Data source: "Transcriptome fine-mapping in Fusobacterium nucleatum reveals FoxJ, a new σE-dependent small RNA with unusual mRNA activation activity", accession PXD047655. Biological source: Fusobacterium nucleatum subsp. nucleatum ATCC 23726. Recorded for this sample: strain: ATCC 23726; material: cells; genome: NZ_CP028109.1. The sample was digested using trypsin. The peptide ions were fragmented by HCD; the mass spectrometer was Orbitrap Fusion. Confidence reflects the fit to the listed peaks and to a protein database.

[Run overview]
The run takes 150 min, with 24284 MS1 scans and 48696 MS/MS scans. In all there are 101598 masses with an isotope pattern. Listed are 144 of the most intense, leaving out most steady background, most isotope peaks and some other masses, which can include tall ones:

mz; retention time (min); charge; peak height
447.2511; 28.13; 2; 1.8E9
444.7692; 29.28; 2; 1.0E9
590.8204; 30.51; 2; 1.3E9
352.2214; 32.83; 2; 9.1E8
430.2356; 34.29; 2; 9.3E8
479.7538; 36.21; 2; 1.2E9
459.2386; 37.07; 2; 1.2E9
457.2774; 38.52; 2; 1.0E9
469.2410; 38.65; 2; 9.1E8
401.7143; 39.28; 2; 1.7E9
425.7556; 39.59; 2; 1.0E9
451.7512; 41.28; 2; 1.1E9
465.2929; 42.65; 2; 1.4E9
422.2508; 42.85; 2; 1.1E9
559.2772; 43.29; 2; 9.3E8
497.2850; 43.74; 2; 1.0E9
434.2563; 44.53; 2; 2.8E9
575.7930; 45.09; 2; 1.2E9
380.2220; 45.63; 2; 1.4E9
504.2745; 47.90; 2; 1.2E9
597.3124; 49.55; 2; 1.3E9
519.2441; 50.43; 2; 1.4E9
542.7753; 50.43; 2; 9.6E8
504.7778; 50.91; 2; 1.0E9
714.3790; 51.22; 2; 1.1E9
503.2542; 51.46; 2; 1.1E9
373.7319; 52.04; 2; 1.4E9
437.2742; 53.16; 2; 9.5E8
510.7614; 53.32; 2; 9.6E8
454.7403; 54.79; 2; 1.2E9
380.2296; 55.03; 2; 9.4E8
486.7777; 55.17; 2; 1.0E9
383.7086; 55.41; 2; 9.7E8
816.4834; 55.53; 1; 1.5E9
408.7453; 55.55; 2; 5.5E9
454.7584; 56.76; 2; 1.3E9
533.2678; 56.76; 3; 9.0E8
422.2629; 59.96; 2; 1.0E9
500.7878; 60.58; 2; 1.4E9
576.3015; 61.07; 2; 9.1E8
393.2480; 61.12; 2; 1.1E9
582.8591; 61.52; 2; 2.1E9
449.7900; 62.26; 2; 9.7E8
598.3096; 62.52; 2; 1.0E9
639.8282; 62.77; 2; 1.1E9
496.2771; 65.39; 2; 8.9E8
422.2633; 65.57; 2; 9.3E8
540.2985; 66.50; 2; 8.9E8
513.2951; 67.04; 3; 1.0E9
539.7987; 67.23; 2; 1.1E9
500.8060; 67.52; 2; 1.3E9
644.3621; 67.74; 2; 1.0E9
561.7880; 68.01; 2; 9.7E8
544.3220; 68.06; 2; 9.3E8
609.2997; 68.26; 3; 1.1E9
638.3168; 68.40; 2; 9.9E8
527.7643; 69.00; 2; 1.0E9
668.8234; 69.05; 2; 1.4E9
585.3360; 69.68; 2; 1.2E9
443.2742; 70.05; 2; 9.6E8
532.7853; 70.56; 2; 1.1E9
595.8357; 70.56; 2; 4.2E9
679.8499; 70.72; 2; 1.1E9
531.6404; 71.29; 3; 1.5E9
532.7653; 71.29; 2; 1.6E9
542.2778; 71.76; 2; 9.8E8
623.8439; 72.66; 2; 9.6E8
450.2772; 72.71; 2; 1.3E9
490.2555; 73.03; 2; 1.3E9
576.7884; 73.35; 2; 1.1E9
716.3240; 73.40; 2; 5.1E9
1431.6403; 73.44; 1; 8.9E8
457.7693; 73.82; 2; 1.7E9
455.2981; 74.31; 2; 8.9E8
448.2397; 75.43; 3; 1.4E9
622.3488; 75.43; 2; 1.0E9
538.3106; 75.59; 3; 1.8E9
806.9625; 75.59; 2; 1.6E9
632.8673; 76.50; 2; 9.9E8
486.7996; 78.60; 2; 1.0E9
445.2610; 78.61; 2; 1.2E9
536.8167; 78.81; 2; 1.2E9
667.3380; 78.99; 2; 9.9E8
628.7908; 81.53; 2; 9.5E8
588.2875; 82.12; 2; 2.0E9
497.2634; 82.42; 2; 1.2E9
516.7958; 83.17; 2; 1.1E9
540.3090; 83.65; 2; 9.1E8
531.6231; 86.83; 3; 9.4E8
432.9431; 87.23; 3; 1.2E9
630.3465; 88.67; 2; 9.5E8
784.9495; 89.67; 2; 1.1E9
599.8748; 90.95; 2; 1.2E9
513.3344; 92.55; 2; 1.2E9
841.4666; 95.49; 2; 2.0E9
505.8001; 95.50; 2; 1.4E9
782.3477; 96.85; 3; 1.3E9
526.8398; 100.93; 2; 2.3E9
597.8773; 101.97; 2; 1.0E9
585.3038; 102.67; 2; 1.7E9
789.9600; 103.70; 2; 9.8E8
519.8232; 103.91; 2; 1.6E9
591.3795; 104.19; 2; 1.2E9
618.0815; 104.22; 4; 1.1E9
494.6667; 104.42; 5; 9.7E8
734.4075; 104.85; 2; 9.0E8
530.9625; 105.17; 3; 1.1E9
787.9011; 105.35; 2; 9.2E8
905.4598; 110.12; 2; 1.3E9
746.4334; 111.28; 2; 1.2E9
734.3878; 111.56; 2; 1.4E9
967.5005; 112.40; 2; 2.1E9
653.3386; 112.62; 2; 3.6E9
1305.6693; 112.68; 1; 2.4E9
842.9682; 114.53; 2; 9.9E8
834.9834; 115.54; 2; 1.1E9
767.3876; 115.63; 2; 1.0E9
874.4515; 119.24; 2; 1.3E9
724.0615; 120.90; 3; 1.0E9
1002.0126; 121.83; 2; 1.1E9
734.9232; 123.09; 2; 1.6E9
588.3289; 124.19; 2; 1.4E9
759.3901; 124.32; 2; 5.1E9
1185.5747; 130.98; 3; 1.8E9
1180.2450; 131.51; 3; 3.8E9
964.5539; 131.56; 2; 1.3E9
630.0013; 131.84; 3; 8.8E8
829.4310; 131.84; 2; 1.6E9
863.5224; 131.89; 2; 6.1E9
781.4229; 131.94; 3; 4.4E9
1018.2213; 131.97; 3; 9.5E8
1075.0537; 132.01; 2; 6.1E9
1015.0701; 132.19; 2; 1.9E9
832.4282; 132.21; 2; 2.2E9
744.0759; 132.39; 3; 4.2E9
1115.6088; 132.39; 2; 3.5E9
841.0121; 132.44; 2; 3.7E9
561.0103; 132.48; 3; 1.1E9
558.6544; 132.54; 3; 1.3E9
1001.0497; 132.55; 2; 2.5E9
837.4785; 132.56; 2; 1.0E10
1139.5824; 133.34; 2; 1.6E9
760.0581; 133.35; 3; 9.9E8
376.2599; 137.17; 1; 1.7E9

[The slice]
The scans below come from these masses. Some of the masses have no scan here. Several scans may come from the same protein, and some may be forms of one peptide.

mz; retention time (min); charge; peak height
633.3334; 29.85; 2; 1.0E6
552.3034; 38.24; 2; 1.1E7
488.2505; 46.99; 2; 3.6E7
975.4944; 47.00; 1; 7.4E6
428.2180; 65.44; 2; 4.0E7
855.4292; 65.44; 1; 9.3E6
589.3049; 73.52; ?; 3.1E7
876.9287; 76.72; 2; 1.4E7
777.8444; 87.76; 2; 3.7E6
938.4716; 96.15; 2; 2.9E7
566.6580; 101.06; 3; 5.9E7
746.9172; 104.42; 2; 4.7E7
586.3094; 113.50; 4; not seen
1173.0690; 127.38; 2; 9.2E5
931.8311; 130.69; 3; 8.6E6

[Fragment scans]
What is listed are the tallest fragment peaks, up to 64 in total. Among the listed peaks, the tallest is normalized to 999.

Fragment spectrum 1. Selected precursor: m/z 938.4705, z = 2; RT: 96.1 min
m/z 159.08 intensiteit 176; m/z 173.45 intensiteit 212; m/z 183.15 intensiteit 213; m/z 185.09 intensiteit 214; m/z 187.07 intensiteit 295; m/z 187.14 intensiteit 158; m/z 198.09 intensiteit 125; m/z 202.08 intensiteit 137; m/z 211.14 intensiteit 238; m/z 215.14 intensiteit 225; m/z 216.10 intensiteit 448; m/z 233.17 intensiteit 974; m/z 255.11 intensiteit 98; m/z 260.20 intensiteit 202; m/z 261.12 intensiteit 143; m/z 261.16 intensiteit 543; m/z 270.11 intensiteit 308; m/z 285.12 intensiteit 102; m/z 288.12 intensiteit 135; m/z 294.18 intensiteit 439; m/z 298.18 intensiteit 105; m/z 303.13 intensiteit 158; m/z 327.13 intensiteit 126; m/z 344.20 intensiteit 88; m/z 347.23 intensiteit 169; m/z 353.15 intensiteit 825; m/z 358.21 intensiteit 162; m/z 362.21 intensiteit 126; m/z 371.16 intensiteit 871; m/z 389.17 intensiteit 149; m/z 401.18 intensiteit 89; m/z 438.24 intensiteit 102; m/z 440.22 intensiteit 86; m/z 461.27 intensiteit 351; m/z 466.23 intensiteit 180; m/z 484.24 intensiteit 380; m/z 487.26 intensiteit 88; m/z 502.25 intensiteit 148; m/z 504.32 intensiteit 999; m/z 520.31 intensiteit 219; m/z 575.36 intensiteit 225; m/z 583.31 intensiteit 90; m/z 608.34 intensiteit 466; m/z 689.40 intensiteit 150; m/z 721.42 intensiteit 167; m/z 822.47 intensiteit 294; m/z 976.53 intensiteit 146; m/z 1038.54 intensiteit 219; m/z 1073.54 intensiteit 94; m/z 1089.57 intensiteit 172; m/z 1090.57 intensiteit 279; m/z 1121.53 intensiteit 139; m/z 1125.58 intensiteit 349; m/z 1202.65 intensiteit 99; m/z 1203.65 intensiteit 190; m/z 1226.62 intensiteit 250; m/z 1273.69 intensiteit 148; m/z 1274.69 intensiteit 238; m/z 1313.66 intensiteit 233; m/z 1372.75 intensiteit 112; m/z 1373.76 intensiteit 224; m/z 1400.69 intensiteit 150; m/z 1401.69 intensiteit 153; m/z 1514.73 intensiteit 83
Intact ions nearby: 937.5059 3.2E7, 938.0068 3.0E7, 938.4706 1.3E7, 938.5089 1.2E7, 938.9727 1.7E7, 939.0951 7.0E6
Peak assignments:
a(2): 233.17
y(2): 260.20
b(2): 261.16
internal TNS-H2O: 285.12
internal TNS: 303.13
b(3)-H2O: 344.20
y(3): 347.23
b(3): 362.21
y(4): 461.27
y(5): 608.34
y(6): 721.42
y(7): 822.47
y(9): 1038.54
y(10): 1125.58
y(11): 1226.62
y(12): 1313.66
y(13): 1400.69
y(13)+i: 1401.69
y(14): 1514.73
Candidate peptides:
  FLTNSSTSTDTLFNSIK (0.99)
Protein: DNA polymerase III, beta subunit (dnaN, D5RAM5)
Apparently also in the isolation window: DATTIVAINTNANAPIFK (2+), giving b(2) 187.07, b(3) 288.12, y(2) 294.18, b(4) 389.17, b(5) 502.25, y(4) 504.32, y(5) 575.36, y(6) 689.40, y(10) 1089.57, y(11) 1202.65, y(12) 1273.69, y(13) 1372.75

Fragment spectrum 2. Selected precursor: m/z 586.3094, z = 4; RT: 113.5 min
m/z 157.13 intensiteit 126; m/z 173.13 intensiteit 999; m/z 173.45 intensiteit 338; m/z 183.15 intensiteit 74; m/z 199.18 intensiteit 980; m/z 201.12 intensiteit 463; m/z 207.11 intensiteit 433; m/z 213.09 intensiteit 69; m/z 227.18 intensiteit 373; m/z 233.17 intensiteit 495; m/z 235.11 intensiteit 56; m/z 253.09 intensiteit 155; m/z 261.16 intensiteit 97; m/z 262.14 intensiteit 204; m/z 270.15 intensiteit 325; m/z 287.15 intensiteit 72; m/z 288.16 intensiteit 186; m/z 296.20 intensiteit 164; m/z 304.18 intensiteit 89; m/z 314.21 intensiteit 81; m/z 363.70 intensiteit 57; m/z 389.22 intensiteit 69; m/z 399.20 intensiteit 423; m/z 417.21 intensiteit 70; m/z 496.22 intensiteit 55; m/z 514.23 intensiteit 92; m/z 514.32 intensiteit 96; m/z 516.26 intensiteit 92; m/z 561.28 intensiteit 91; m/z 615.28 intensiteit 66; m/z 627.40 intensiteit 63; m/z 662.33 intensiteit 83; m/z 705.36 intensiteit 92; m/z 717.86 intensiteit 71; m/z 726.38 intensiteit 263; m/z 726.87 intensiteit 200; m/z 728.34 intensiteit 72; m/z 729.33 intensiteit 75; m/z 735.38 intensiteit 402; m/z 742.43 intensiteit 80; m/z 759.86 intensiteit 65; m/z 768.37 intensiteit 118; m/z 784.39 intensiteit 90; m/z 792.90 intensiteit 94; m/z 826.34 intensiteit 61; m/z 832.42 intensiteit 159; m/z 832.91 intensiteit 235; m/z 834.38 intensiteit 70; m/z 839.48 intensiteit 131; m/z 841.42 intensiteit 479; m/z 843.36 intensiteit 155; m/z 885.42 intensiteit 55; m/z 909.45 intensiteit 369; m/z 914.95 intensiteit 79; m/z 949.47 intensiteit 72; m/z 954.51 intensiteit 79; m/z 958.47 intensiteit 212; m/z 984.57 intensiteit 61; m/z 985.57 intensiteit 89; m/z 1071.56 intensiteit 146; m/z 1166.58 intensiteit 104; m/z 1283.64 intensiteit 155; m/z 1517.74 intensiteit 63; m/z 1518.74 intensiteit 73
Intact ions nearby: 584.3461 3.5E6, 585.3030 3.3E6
Peak assignments:
internal LS-CO: 173.13
a(2): 199.18
internal LS: 201.12
internal SF-CO: 207.11
internal PD: 213.09
b(2): 227.18
internal SF: 235.11
internal N[+0.9840]H: 253.09
y(2): 262.14
internal SLS-H2O: 270.15
internal SLS: 288.16
b(3)-H2O: 296.20
internal FR: 304.18
b(3): 314.21
y(3): 399.20
y(4)-H2O: 496.22
y(4): 514.23
internal FRPL: 514.32
internal PDFR: 516.26
y(14)(3+): 561.28
y(5): 615.28
y(12)-H2O(2+): 726.38
y(12)-NH3(2+): 726.87
y(12)(2+): 735.38
y(13)-NH3(2+): 784.39
y(13)(2+): 792.90
y(7)-NH3: 826.34
y(14)-H2O(2+): 832.42
y(14)-NH3(2+): 832.91
y(14)(2+): 841.42
y(7): 843.36
y(15)(2+): 914.95
y(16)-H2O(2+): 949.47
y(16)(2+): 958.47
y(10): 1166.58
Candidate peptides:
  LLSLSFPDFRPLINNTN[+0.9840]HDK (0.95)
Protein: DNA polymerase III, beta subunit (dnaN, D5RAM5)

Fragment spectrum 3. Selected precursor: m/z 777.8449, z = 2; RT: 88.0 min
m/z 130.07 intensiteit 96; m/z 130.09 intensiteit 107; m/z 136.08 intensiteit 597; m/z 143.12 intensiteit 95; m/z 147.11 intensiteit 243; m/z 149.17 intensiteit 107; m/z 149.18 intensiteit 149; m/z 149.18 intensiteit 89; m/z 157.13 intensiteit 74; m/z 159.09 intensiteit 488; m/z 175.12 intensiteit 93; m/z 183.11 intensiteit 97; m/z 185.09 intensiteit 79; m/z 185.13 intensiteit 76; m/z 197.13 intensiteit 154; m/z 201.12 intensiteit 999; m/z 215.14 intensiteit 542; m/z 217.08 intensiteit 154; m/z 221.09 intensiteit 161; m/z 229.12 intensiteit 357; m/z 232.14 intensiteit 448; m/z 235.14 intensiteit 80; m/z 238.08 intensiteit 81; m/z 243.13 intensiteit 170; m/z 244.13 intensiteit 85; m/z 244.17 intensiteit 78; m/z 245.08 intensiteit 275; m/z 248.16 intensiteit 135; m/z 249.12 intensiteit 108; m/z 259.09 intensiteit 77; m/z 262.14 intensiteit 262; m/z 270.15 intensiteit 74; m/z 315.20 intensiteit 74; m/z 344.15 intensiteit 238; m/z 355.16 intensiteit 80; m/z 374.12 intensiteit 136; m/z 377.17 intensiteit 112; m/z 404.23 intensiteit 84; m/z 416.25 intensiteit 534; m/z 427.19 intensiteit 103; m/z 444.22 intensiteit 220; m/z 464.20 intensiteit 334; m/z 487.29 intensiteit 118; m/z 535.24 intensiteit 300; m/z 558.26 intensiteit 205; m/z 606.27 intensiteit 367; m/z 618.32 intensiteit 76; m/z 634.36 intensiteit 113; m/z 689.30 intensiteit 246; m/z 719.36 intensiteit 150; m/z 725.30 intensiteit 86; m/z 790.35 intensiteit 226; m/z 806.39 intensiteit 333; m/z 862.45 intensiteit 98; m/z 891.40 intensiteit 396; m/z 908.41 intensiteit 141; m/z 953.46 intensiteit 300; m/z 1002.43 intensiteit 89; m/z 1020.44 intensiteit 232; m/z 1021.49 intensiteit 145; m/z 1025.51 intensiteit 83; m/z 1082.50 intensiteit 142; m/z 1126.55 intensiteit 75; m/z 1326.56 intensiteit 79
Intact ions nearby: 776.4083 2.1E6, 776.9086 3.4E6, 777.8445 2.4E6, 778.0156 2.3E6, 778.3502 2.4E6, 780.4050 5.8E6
Peak assignments:
y(1)-NH3: 130.09
y(1): 147.11
a(2): 201.12
b(2): 229.12
y(2)-H2O: 244.13
y(2): 262.14
b(3): 344.15
internal DEE: 374.12
y(3): 377.17
y(4): 464.20
y(5): 535.24
y(6): 606.27
y(7): 719.36
y(8): 806.39
y(9): 953.46
y(10): 1082.50
y(12): 1326.56
Candidate peptides:
  DLDEEFSLAASDDK (0.99)
Protein: DNA polymerase III, beta subunit (dnaN, D5RAM5)

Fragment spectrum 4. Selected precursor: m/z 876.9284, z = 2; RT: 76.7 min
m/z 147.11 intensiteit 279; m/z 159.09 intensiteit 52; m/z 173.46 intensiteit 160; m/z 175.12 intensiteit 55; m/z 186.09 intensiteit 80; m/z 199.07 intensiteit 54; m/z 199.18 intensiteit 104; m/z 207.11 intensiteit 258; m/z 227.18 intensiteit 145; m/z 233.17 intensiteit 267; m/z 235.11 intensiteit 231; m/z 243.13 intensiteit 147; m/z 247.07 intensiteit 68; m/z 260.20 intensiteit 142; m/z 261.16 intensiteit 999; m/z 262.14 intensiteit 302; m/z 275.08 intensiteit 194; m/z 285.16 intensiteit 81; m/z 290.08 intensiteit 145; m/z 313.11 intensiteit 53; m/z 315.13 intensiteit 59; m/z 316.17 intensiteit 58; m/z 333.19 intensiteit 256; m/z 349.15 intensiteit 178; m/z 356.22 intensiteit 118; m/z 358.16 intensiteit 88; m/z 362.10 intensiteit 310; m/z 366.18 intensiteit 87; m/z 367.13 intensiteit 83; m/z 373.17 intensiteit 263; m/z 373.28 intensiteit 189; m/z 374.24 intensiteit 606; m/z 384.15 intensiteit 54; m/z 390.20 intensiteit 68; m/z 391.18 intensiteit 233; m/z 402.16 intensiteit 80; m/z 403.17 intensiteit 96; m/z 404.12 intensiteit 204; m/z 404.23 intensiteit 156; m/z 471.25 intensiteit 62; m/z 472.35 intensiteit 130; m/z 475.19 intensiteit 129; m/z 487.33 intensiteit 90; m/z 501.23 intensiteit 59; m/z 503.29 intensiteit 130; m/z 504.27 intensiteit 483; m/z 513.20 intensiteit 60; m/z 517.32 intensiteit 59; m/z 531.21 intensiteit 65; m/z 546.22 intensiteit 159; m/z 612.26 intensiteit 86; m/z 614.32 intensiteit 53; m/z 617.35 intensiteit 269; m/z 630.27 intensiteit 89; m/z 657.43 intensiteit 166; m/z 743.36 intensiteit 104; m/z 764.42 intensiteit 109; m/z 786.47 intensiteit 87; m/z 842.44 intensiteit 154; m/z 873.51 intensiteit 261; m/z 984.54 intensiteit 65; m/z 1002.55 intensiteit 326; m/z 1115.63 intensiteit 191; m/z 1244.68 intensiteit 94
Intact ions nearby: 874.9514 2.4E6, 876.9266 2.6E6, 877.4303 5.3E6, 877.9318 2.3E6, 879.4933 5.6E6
Peak assignments:
y(1): 147.11
a(2): 207.11
b(2): 235.11
y(2): 260.20
internal GQV: 285.16
internal EGQ: 315.13
b(3): 349.15
y(3): 373.28
internal SEGQ: 402.16
internal C[+57.0215]EI: 403.17
internal NC[+57.0215]E: 404.12
y(4): 472.35
y(6): 657.43
y(7): 786.47
y(8): 873.51
y(9)-H2O: 984.54
y(9): 1002.55
y(10): 1115.63
y(11): 1244.68
Candidate peptides:
  YANC[+57.0215]EIESEGQVLIK (0.99)
Protein: DNA polymerase III, beta subunit (dnaN, D5RAM5)

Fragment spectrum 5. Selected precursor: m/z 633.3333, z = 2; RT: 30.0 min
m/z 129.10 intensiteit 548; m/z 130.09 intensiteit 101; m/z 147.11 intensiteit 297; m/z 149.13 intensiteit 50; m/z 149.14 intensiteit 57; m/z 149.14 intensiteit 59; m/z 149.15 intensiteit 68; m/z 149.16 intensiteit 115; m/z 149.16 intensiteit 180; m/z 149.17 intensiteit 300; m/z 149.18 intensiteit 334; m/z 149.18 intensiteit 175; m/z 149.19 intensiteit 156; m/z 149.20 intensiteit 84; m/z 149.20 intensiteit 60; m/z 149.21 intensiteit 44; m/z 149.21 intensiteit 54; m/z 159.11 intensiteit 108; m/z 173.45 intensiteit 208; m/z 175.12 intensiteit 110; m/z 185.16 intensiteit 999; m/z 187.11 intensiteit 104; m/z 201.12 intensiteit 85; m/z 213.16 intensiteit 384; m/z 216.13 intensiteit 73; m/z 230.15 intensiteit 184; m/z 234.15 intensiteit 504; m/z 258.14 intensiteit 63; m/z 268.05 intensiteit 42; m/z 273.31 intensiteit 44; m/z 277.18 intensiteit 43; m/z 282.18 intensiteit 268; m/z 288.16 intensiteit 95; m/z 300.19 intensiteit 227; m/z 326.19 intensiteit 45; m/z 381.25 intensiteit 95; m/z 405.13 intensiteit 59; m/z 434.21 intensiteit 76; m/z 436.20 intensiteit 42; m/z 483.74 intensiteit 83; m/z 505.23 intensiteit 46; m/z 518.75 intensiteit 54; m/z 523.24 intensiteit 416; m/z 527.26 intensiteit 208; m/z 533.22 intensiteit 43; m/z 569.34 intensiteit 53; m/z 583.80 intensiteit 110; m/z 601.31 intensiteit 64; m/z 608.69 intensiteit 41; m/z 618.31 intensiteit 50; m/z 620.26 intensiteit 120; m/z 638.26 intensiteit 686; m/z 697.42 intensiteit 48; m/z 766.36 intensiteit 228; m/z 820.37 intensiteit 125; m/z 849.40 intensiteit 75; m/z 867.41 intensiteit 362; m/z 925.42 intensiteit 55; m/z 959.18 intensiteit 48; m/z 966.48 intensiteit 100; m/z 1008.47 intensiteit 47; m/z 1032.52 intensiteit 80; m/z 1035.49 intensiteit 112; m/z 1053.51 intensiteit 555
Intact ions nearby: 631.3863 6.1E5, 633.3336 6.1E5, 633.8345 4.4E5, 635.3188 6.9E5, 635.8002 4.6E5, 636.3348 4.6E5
Peak assignments:
y(1)-H2O: 129.10
y(1)-NH3: 130.09
y(1): 147.11
internal SV-CO: 159.11
a(2): 185.16
internal SV: 187.11
internal IS: 201.12
b(2): 213.16
y(2)-H2O: 216.13
internal TK: 230.15
y(2): 234.15
b(3)-H2O: 282.18
internal SVT: 288.16
b(3): 300.19
b(4)-H2O: 381.25
internal N[+0.9840]SSD: 405.13
y(8)(2+): 434.21
y(4): 436.20
y(9)(2+): 483.74
y(5)-H2O: 505.23
y(5): 523.24
y(10)(2+): 527.26
y(11)(2+): 583.80
y(6)-H2O: 620.26
y(6): 638.26
y(7): 766.36
y(8)-H2O: 849.40
y(8): 867.41
y(9): 966.48
b(10): 1032.52
y(10)-H2O: 1035.49
y(10): 1053.51
Candidate peptides:
  VISVTKN[+0.9840]SSDSK (0.99)
Protein: DNA polymerase III, beta subunit (dnaN, D5RAM5)

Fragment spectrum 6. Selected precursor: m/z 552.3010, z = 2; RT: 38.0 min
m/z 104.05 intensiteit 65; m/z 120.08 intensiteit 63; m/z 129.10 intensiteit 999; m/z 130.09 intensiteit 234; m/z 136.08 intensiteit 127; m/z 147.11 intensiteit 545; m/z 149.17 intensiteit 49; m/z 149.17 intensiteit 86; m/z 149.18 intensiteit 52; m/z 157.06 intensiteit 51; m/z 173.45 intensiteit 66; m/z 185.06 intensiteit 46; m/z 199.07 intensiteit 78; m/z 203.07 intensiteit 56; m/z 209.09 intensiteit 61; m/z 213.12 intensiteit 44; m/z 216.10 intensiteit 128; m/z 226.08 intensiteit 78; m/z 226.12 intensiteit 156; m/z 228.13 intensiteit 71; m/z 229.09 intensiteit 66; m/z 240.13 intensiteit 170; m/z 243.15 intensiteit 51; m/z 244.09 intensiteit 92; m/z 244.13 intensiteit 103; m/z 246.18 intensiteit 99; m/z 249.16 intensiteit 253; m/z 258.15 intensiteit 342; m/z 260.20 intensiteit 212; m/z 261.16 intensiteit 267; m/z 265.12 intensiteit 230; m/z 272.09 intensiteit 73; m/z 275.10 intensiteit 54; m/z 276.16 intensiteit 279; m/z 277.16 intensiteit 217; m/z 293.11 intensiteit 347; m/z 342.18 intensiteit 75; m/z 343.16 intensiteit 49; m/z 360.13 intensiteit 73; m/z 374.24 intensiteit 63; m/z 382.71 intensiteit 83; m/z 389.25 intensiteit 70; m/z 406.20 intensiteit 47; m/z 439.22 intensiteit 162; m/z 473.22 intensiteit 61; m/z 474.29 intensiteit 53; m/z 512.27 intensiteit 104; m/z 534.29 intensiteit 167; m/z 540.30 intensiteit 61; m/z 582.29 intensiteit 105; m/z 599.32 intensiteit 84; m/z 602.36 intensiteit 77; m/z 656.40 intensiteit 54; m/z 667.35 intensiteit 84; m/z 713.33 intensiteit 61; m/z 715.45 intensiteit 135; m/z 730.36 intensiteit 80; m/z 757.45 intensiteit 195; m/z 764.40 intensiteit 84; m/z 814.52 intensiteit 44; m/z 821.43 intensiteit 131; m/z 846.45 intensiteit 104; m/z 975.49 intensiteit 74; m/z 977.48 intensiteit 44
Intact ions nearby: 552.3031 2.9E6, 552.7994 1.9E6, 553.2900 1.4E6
Peak assignments:
Imm-M: 104.05
y(1)-H2O: 129.10
y(1)-NH3: 130.09
y(1): 147.11
b(2)-H2O: 240.13
y(2)-H2O: 243.15
y(2)-NH3: 244.13
b(2): 258.15
y(2): 261.16
internal LNN: 342.18
internal NNM: 360.13
y(3): 374.24
internal LNNM: 473.22
b(5)-NH3: 582.29
b(5): 599.32
b(6)-NH3: 713.33
b(6): 730.36
y(7): 846.45
y(8): 975.49
Candidate peptides:
  KELNNMINK (0.90)
Protein: DNA polymerase III, beta subunit (dnaN, D5RAM5)

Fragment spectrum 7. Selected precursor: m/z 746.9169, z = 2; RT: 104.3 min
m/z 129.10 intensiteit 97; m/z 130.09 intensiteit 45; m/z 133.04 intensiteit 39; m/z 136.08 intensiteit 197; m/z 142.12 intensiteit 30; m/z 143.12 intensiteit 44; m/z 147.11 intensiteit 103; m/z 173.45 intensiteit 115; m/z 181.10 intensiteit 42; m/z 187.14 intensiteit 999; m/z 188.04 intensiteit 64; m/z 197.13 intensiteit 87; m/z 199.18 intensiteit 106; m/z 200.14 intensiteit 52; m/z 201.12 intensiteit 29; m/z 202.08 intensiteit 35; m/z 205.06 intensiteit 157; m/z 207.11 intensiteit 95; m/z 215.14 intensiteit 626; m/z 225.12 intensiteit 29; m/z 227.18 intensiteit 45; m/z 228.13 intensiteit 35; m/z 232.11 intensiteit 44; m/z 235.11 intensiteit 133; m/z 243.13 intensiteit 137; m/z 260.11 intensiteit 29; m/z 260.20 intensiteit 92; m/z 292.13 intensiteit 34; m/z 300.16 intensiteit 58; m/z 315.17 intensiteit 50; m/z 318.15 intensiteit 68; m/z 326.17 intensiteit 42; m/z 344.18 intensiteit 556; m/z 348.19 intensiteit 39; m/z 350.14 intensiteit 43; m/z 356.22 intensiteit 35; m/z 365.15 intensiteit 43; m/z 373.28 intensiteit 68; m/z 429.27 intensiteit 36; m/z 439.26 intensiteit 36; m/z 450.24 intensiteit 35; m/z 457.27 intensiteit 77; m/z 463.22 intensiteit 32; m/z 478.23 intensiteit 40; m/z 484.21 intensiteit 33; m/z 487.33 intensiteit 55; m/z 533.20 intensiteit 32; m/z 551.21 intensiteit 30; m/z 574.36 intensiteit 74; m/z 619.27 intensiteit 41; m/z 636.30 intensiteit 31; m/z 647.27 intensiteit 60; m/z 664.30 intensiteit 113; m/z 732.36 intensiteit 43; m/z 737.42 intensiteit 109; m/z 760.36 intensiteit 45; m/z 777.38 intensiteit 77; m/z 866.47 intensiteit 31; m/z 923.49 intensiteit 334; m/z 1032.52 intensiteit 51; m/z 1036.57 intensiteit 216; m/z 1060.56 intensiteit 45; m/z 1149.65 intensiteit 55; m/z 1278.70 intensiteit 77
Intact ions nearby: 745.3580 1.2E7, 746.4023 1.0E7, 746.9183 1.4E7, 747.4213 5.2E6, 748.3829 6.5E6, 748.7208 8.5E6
Peak assignments:
y(1)-H2O: 129.10
y(1)-NH3: 130.09
Imm-Y: 136.08
y(1): 147.11
a(2): 187.14
b(2)-H2O: 197.13
internal II-CO: 199.18
internal NI-CO: 200.14
internal SN: 202.08
b(2): 215.14
internal IE-H2O: 225.12
internal II: 227.18
internal NI: 228.13
internal IE: 243.13
y(2): 260.20
internal IGE: 300.16
internal SNI: 315.17
b(3)-H2O: 326.17
b(3): 344.18
internal GEY: 350.14
internal IEI: 356.22
internal YSN: 365.15
y(3): 373.28
a(4): 429.27
b(4)-H2O: 439.26
b(4): 457.27
internal IGEY: 463.22
internal YSNI: 478.23
y(4): 487.33
y(5): 574.36
y(6): 737.42
y(7): 866.47
y(8): 923.49
y(9): 1036.57
y(10): 1149.65
y(11): 1278.70
Candidate peptides:
  TIEIIGEYSNILK (0.99)
Protein: DNA polymerase III, beta subunit (dnaN, D5RAM5)

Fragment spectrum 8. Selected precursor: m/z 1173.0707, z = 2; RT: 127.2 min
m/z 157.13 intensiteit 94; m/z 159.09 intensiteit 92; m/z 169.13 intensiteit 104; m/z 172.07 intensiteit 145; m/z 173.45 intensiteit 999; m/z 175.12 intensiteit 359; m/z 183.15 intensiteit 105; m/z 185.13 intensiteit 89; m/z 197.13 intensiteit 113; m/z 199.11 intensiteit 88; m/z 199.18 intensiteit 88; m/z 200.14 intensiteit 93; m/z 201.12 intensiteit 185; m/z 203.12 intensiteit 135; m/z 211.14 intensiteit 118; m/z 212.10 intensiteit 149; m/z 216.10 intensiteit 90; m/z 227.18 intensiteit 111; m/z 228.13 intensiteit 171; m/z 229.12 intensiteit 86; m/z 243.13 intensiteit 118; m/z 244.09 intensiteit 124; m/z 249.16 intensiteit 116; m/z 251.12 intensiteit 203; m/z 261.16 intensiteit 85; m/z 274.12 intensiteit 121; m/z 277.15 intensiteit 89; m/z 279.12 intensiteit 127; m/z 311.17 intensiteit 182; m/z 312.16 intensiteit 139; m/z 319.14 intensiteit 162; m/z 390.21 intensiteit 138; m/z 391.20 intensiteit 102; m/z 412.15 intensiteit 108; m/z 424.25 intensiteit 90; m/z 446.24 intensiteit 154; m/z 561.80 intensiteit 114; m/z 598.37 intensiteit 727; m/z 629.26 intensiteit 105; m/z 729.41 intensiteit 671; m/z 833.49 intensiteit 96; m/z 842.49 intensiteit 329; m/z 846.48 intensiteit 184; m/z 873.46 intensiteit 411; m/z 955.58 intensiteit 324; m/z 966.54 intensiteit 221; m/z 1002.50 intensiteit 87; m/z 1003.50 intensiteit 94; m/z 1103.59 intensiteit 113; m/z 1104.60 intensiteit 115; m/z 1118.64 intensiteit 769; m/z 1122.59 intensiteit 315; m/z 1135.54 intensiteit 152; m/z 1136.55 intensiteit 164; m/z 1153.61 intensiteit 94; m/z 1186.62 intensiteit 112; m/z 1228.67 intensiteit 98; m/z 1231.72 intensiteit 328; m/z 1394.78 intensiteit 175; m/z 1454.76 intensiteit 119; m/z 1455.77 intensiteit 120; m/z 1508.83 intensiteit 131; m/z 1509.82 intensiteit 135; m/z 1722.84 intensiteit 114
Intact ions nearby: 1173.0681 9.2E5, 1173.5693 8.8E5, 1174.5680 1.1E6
Peak assignments:
y(1): 175.12
a(2): 251.12
b(2): 279.12
internal PVN: 311.17
internal NYI: 391.20
internal PVNI: 424.25
y(5): 598.37
y(6): 729.41
y(7): 842.49
y(8): 955.58
y(9): 1118.64
y(10): 1231.72
y(11): 1394.78
y(12): 1508.83
y(12)+i: 1509.82
Candidate peptides:
  FMEEGNENYIYLIMPVNIR (0.99)
Protein: DNA polymerase III, beta subunit (dnaN, D5RAM5)

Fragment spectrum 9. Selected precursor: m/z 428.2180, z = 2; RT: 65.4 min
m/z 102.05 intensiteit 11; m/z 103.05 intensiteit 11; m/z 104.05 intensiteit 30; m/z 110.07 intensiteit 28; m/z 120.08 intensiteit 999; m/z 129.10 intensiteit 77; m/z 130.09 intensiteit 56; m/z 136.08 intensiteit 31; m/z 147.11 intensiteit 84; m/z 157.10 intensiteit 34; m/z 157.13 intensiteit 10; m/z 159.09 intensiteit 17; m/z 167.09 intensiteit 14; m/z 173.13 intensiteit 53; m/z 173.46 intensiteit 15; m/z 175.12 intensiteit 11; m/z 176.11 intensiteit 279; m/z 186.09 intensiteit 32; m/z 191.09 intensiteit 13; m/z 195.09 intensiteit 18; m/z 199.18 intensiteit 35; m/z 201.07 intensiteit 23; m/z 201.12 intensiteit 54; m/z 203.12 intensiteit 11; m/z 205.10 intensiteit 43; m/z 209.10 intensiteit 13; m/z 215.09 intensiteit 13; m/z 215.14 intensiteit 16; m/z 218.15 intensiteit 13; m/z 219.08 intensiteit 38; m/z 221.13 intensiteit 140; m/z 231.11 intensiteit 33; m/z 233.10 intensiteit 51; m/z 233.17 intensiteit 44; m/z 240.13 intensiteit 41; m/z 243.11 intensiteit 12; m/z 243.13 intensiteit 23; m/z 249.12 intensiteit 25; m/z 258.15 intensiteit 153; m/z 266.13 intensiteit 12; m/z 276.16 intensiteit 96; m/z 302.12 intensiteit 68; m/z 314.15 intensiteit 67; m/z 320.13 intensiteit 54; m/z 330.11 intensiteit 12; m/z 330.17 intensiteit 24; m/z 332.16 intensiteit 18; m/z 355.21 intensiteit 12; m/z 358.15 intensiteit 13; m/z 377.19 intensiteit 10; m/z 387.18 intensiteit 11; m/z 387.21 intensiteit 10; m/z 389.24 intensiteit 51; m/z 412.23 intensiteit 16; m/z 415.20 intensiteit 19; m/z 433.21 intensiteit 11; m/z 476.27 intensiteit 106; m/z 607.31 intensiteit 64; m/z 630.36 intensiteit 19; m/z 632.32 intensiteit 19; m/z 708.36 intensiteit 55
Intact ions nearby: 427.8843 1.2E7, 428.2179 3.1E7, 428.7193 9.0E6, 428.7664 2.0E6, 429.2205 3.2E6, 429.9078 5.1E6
Peak assignments:
Imm-E: 102.05
Imm-M: 104.05
Imm-F: 120.08
y(1)-H2O: 129.10
y(1)-NH3: 130.09
y(1): 147.11
internal SL-CO: 173.13
internal MS-CO: 191.09
internal MS-H2O: 201.07
internal SL: 201.12
internal TM-CO: 205.10
internal TM-H2O: 215.09
internal LE-CO: 215.14
internal MS: 219.08
a(2): 221.13
b(2)-H2O: 231.11
internal TM: 233.10
internal LE: 243.13
b(2): 249.12
y(2)-H2O: 258.15
y(2): 276.16
internal TMS-H2O: 302.12
internal MSL-H2O: 314.15
internal TMS: 320.13
internal SLE: 330.17
internal MSL: 332.16
y(3): 389.24
internal TMSL: 433.21
y(4): 476.27
y(5): 607.31
y(6): 708.36
Candidate peptides:
  FTMSLEK (0.99)
Protein: DNA polymerase III, beta subunit (dnaN, D5RAM5)

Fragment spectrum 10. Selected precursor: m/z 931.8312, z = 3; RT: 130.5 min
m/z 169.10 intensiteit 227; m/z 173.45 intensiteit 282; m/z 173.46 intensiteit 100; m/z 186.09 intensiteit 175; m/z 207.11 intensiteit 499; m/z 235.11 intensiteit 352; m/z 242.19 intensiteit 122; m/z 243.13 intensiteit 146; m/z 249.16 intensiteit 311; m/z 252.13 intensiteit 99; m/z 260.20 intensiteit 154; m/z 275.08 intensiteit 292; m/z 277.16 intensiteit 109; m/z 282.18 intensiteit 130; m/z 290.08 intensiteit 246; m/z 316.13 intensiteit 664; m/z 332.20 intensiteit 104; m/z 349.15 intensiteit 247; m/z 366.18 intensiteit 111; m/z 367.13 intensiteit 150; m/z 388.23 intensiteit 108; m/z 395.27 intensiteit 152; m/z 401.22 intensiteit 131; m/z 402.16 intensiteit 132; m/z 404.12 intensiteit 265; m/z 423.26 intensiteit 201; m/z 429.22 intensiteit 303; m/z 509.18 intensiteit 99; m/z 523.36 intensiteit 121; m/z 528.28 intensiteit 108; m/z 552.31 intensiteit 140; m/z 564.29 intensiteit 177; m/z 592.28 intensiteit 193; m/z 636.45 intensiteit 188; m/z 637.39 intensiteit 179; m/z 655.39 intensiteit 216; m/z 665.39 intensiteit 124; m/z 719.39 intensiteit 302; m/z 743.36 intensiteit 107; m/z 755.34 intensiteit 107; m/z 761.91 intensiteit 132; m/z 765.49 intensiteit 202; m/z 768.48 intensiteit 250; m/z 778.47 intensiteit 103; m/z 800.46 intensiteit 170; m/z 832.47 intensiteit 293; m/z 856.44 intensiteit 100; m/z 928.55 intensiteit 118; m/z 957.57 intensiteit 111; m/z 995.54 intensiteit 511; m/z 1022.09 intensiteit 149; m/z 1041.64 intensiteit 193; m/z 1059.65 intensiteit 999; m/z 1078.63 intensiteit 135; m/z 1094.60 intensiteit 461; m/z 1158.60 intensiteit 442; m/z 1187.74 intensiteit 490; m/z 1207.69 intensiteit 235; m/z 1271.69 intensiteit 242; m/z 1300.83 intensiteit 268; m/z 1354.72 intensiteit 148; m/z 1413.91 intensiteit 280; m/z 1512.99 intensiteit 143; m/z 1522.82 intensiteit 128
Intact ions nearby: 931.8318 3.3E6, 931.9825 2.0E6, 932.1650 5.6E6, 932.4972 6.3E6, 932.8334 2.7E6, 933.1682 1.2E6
Relative to scan 4, this peptide measures about 1040.63 Da heavier. The peaks in common include that scan's b(2), b(3) and y(2). Shifted by that mass: that scan's y(1) to 1187.74 (y(10) here), y(3) to 1413.91 (y(12) here), y(4) to 1512.99 (y(13) here).
Peak assignments:
a(2): 207.11
b(2): 235.11
y(2)-H2O: 242.19
y(2): 260.20
internal PAL: 282.18
b(3): 349.15
internal PALL: 395.27
internal SEGQ: 402.16
internal NC[+57.0215]E: 404.12
y(3): 423.26
b(4): 509.18
y(4): 552.31
internal PALLLE: 637.39
y(5): 665.39
y(6): 778.47
y(17)(2+): 957.57
y(18)(2+): 1022.09
y(9)-H2O: 1041.64
y(9): 1059.65
y(19)(2+): 1078.63
y(10): 1187.74
y(22)-NH3(2+): 1271.69
y(11): 1300.83
y(12): 1413.91
y(13): 1512.99
Candidate peptides:
  YANC[+57.0215]EIESEGQVLIKPALLLEYIK (0.99)
Protein: DNA polymerase III, beta subunit (dnaN, D5RAM5)

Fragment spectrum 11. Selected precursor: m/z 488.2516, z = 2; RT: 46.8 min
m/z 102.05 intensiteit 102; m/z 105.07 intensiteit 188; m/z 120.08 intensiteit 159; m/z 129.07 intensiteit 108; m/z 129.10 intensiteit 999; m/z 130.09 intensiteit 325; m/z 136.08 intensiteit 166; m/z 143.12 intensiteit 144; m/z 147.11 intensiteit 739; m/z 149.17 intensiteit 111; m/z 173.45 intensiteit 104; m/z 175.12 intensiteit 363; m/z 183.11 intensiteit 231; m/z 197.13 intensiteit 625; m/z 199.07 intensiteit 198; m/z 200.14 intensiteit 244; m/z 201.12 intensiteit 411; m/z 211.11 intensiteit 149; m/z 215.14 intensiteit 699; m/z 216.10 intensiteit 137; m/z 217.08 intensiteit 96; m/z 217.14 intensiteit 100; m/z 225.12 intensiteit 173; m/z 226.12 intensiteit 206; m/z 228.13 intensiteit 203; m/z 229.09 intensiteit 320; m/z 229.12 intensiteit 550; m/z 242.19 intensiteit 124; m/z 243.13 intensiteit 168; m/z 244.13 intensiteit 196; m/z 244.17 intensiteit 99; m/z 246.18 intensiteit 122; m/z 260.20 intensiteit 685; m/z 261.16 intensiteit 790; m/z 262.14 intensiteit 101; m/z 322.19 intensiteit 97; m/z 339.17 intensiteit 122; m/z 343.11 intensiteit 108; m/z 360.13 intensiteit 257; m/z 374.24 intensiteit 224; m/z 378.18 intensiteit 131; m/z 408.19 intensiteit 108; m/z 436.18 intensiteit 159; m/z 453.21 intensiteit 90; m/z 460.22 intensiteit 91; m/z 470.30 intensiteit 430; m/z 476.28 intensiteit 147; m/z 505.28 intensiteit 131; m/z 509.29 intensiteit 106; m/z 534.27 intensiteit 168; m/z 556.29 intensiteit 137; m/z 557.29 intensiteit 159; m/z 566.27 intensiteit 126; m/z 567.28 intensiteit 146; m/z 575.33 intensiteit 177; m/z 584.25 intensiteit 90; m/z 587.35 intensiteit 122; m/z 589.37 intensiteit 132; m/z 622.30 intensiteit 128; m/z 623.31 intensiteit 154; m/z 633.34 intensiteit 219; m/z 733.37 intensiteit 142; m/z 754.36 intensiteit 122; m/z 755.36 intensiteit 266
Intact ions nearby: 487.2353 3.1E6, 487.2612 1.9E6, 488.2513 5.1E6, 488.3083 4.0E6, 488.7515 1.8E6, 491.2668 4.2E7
Against scan 6, the neutral mass is about 128.10 Da lighter. Recurring here: scan 6's y(1), y(2) and y(3).
Peak assignments:
a(1): 102.05
y(1)-H2O: 129.10
y(1)-NH3: 130.09
y(1): 147.11
a(2): 215.14
b(2)-H2O: 225.12
b(2): 243.13
y(2)-NH3: 244.13
y(2): 261.16
b(3)-H2O: 339.17
internal NNM: 360.13
y(3): 374.24
b(4)-H2O: 453.21
y(4): 505.28
b(5)-H2O: 584.25
y(6): 733.37
Candidate peptides:
  ELNNMINK (0.99)
Protein: DNA polymerase III, beta subunit (dnaN, D5RAM5)

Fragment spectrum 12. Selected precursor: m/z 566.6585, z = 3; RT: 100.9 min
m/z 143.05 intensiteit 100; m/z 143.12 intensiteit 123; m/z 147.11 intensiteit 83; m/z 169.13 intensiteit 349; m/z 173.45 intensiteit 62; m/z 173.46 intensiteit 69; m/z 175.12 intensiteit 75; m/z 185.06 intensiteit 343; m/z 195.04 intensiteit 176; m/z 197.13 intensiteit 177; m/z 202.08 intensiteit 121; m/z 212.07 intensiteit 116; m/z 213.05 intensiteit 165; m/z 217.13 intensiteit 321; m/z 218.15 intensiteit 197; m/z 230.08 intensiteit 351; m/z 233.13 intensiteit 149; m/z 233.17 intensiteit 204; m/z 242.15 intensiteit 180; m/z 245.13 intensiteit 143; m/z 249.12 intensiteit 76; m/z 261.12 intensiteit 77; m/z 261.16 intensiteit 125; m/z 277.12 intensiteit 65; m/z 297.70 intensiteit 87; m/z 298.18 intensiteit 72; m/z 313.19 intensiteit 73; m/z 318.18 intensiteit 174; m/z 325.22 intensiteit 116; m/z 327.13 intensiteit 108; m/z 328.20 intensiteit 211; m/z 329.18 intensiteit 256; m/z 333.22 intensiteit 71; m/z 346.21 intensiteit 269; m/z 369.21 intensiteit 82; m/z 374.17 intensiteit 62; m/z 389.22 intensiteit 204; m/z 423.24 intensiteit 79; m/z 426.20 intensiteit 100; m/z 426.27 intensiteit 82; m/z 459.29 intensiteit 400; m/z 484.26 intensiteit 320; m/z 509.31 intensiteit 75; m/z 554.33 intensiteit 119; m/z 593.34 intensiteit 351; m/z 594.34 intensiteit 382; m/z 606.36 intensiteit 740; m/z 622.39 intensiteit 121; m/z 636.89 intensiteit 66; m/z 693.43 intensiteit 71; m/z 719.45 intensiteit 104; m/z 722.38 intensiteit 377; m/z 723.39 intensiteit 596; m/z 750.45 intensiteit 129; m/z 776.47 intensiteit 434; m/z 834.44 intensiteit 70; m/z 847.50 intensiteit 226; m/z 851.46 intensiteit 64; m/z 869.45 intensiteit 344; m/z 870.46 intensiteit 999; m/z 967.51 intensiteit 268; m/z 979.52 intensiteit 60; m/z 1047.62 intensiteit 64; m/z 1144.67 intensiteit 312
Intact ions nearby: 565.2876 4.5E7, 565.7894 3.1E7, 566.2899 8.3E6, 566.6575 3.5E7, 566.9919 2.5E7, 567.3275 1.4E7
Peak assignments:
y(1): 147.11
a(2): 202.08
b(2)-H2O: 212.07
b(2)-NH3: 213.05
y(2): 218.15
b(2): 230.08
internal LAG: 242.15
internal PSL: 298.18
internal KPS: 313.19
internal GLF: 318.18
internal PVK: 325.22
b(3): 327.13
y(3)-H2O: 328.20
y(3)-NH3: 329.18
y(3): 346.21
internal PSLA: 369.21
internal FIQ: 389.22
b(4): 426.20
internal KPSL: 426.27
y(4): 459.29
internal PVKPS: 509.31
y(5): 606.36
internal PVKPSL: 622.39
y(12)(2+): 636.89
y(6): 719.45
y(7): 776.47
b(8)-NH3: 834.44
y(8): 847.50
b(8): 851.46
b(10): 979.52
y(10): 1047.62
y(11): 1144.67
Candidate peptides:
  DNPVKPSLAGLFIQAK (0.99)
Protein: DNA polymerase III, beta subunit (dnaN, D5RAM5)
Apparently also in the isolation window: YPFEGIFTR (2+), giving y(1) 175.12, b(2) 261.12, y(3) 423.24, y(5) 593.34, y(6) 722.38, y(7) 869.45

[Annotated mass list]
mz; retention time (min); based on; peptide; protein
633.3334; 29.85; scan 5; VISVTKN[+0.9840]SSDSK; dnaN
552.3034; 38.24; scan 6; KELNNMINK; dnaN
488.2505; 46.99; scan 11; ELNNMINK; dnaN
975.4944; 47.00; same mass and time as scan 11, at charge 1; ELNNMINK; dnaN
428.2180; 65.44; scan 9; FTMSLEK; dnaN
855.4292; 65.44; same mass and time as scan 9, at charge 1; FTMSLEK; dnaN
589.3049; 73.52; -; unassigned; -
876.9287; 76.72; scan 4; YANC[+57.0215]EIESEGQVLIK; dnaN
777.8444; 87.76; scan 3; DLDEEFSLAASDDK; dnaN
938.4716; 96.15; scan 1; FLTNSSTSTDTLFNSIK; dnaN
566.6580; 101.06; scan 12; DNPVKPSLAGLFIQAK; dnaN
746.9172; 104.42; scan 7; TIEIIGEYSNILK; dnaN
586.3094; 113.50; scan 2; LLSLSFPDFRPLINNTN[+0.9840]HDK; dnaN
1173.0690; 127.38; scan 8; FMEEGNENYIYLIMPVNIR; dnaN
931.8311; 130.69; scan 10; YANC[+57.0215]EIESEGQVLIKPALLLEYIK; dnaN

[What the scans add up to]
- Scans 1, 2, 3, 4, 5, 6, 7, 8, 9, 10, 11 and 12: 12 peptides of DNA polymerase III, beta subunit (dnaN, D5RAM5). These scans cover residues 10-38, 56-79, 129-135, 138-154, 177-185, 203-216, 230-249, 265-276 and 345-363 of its 364 residues.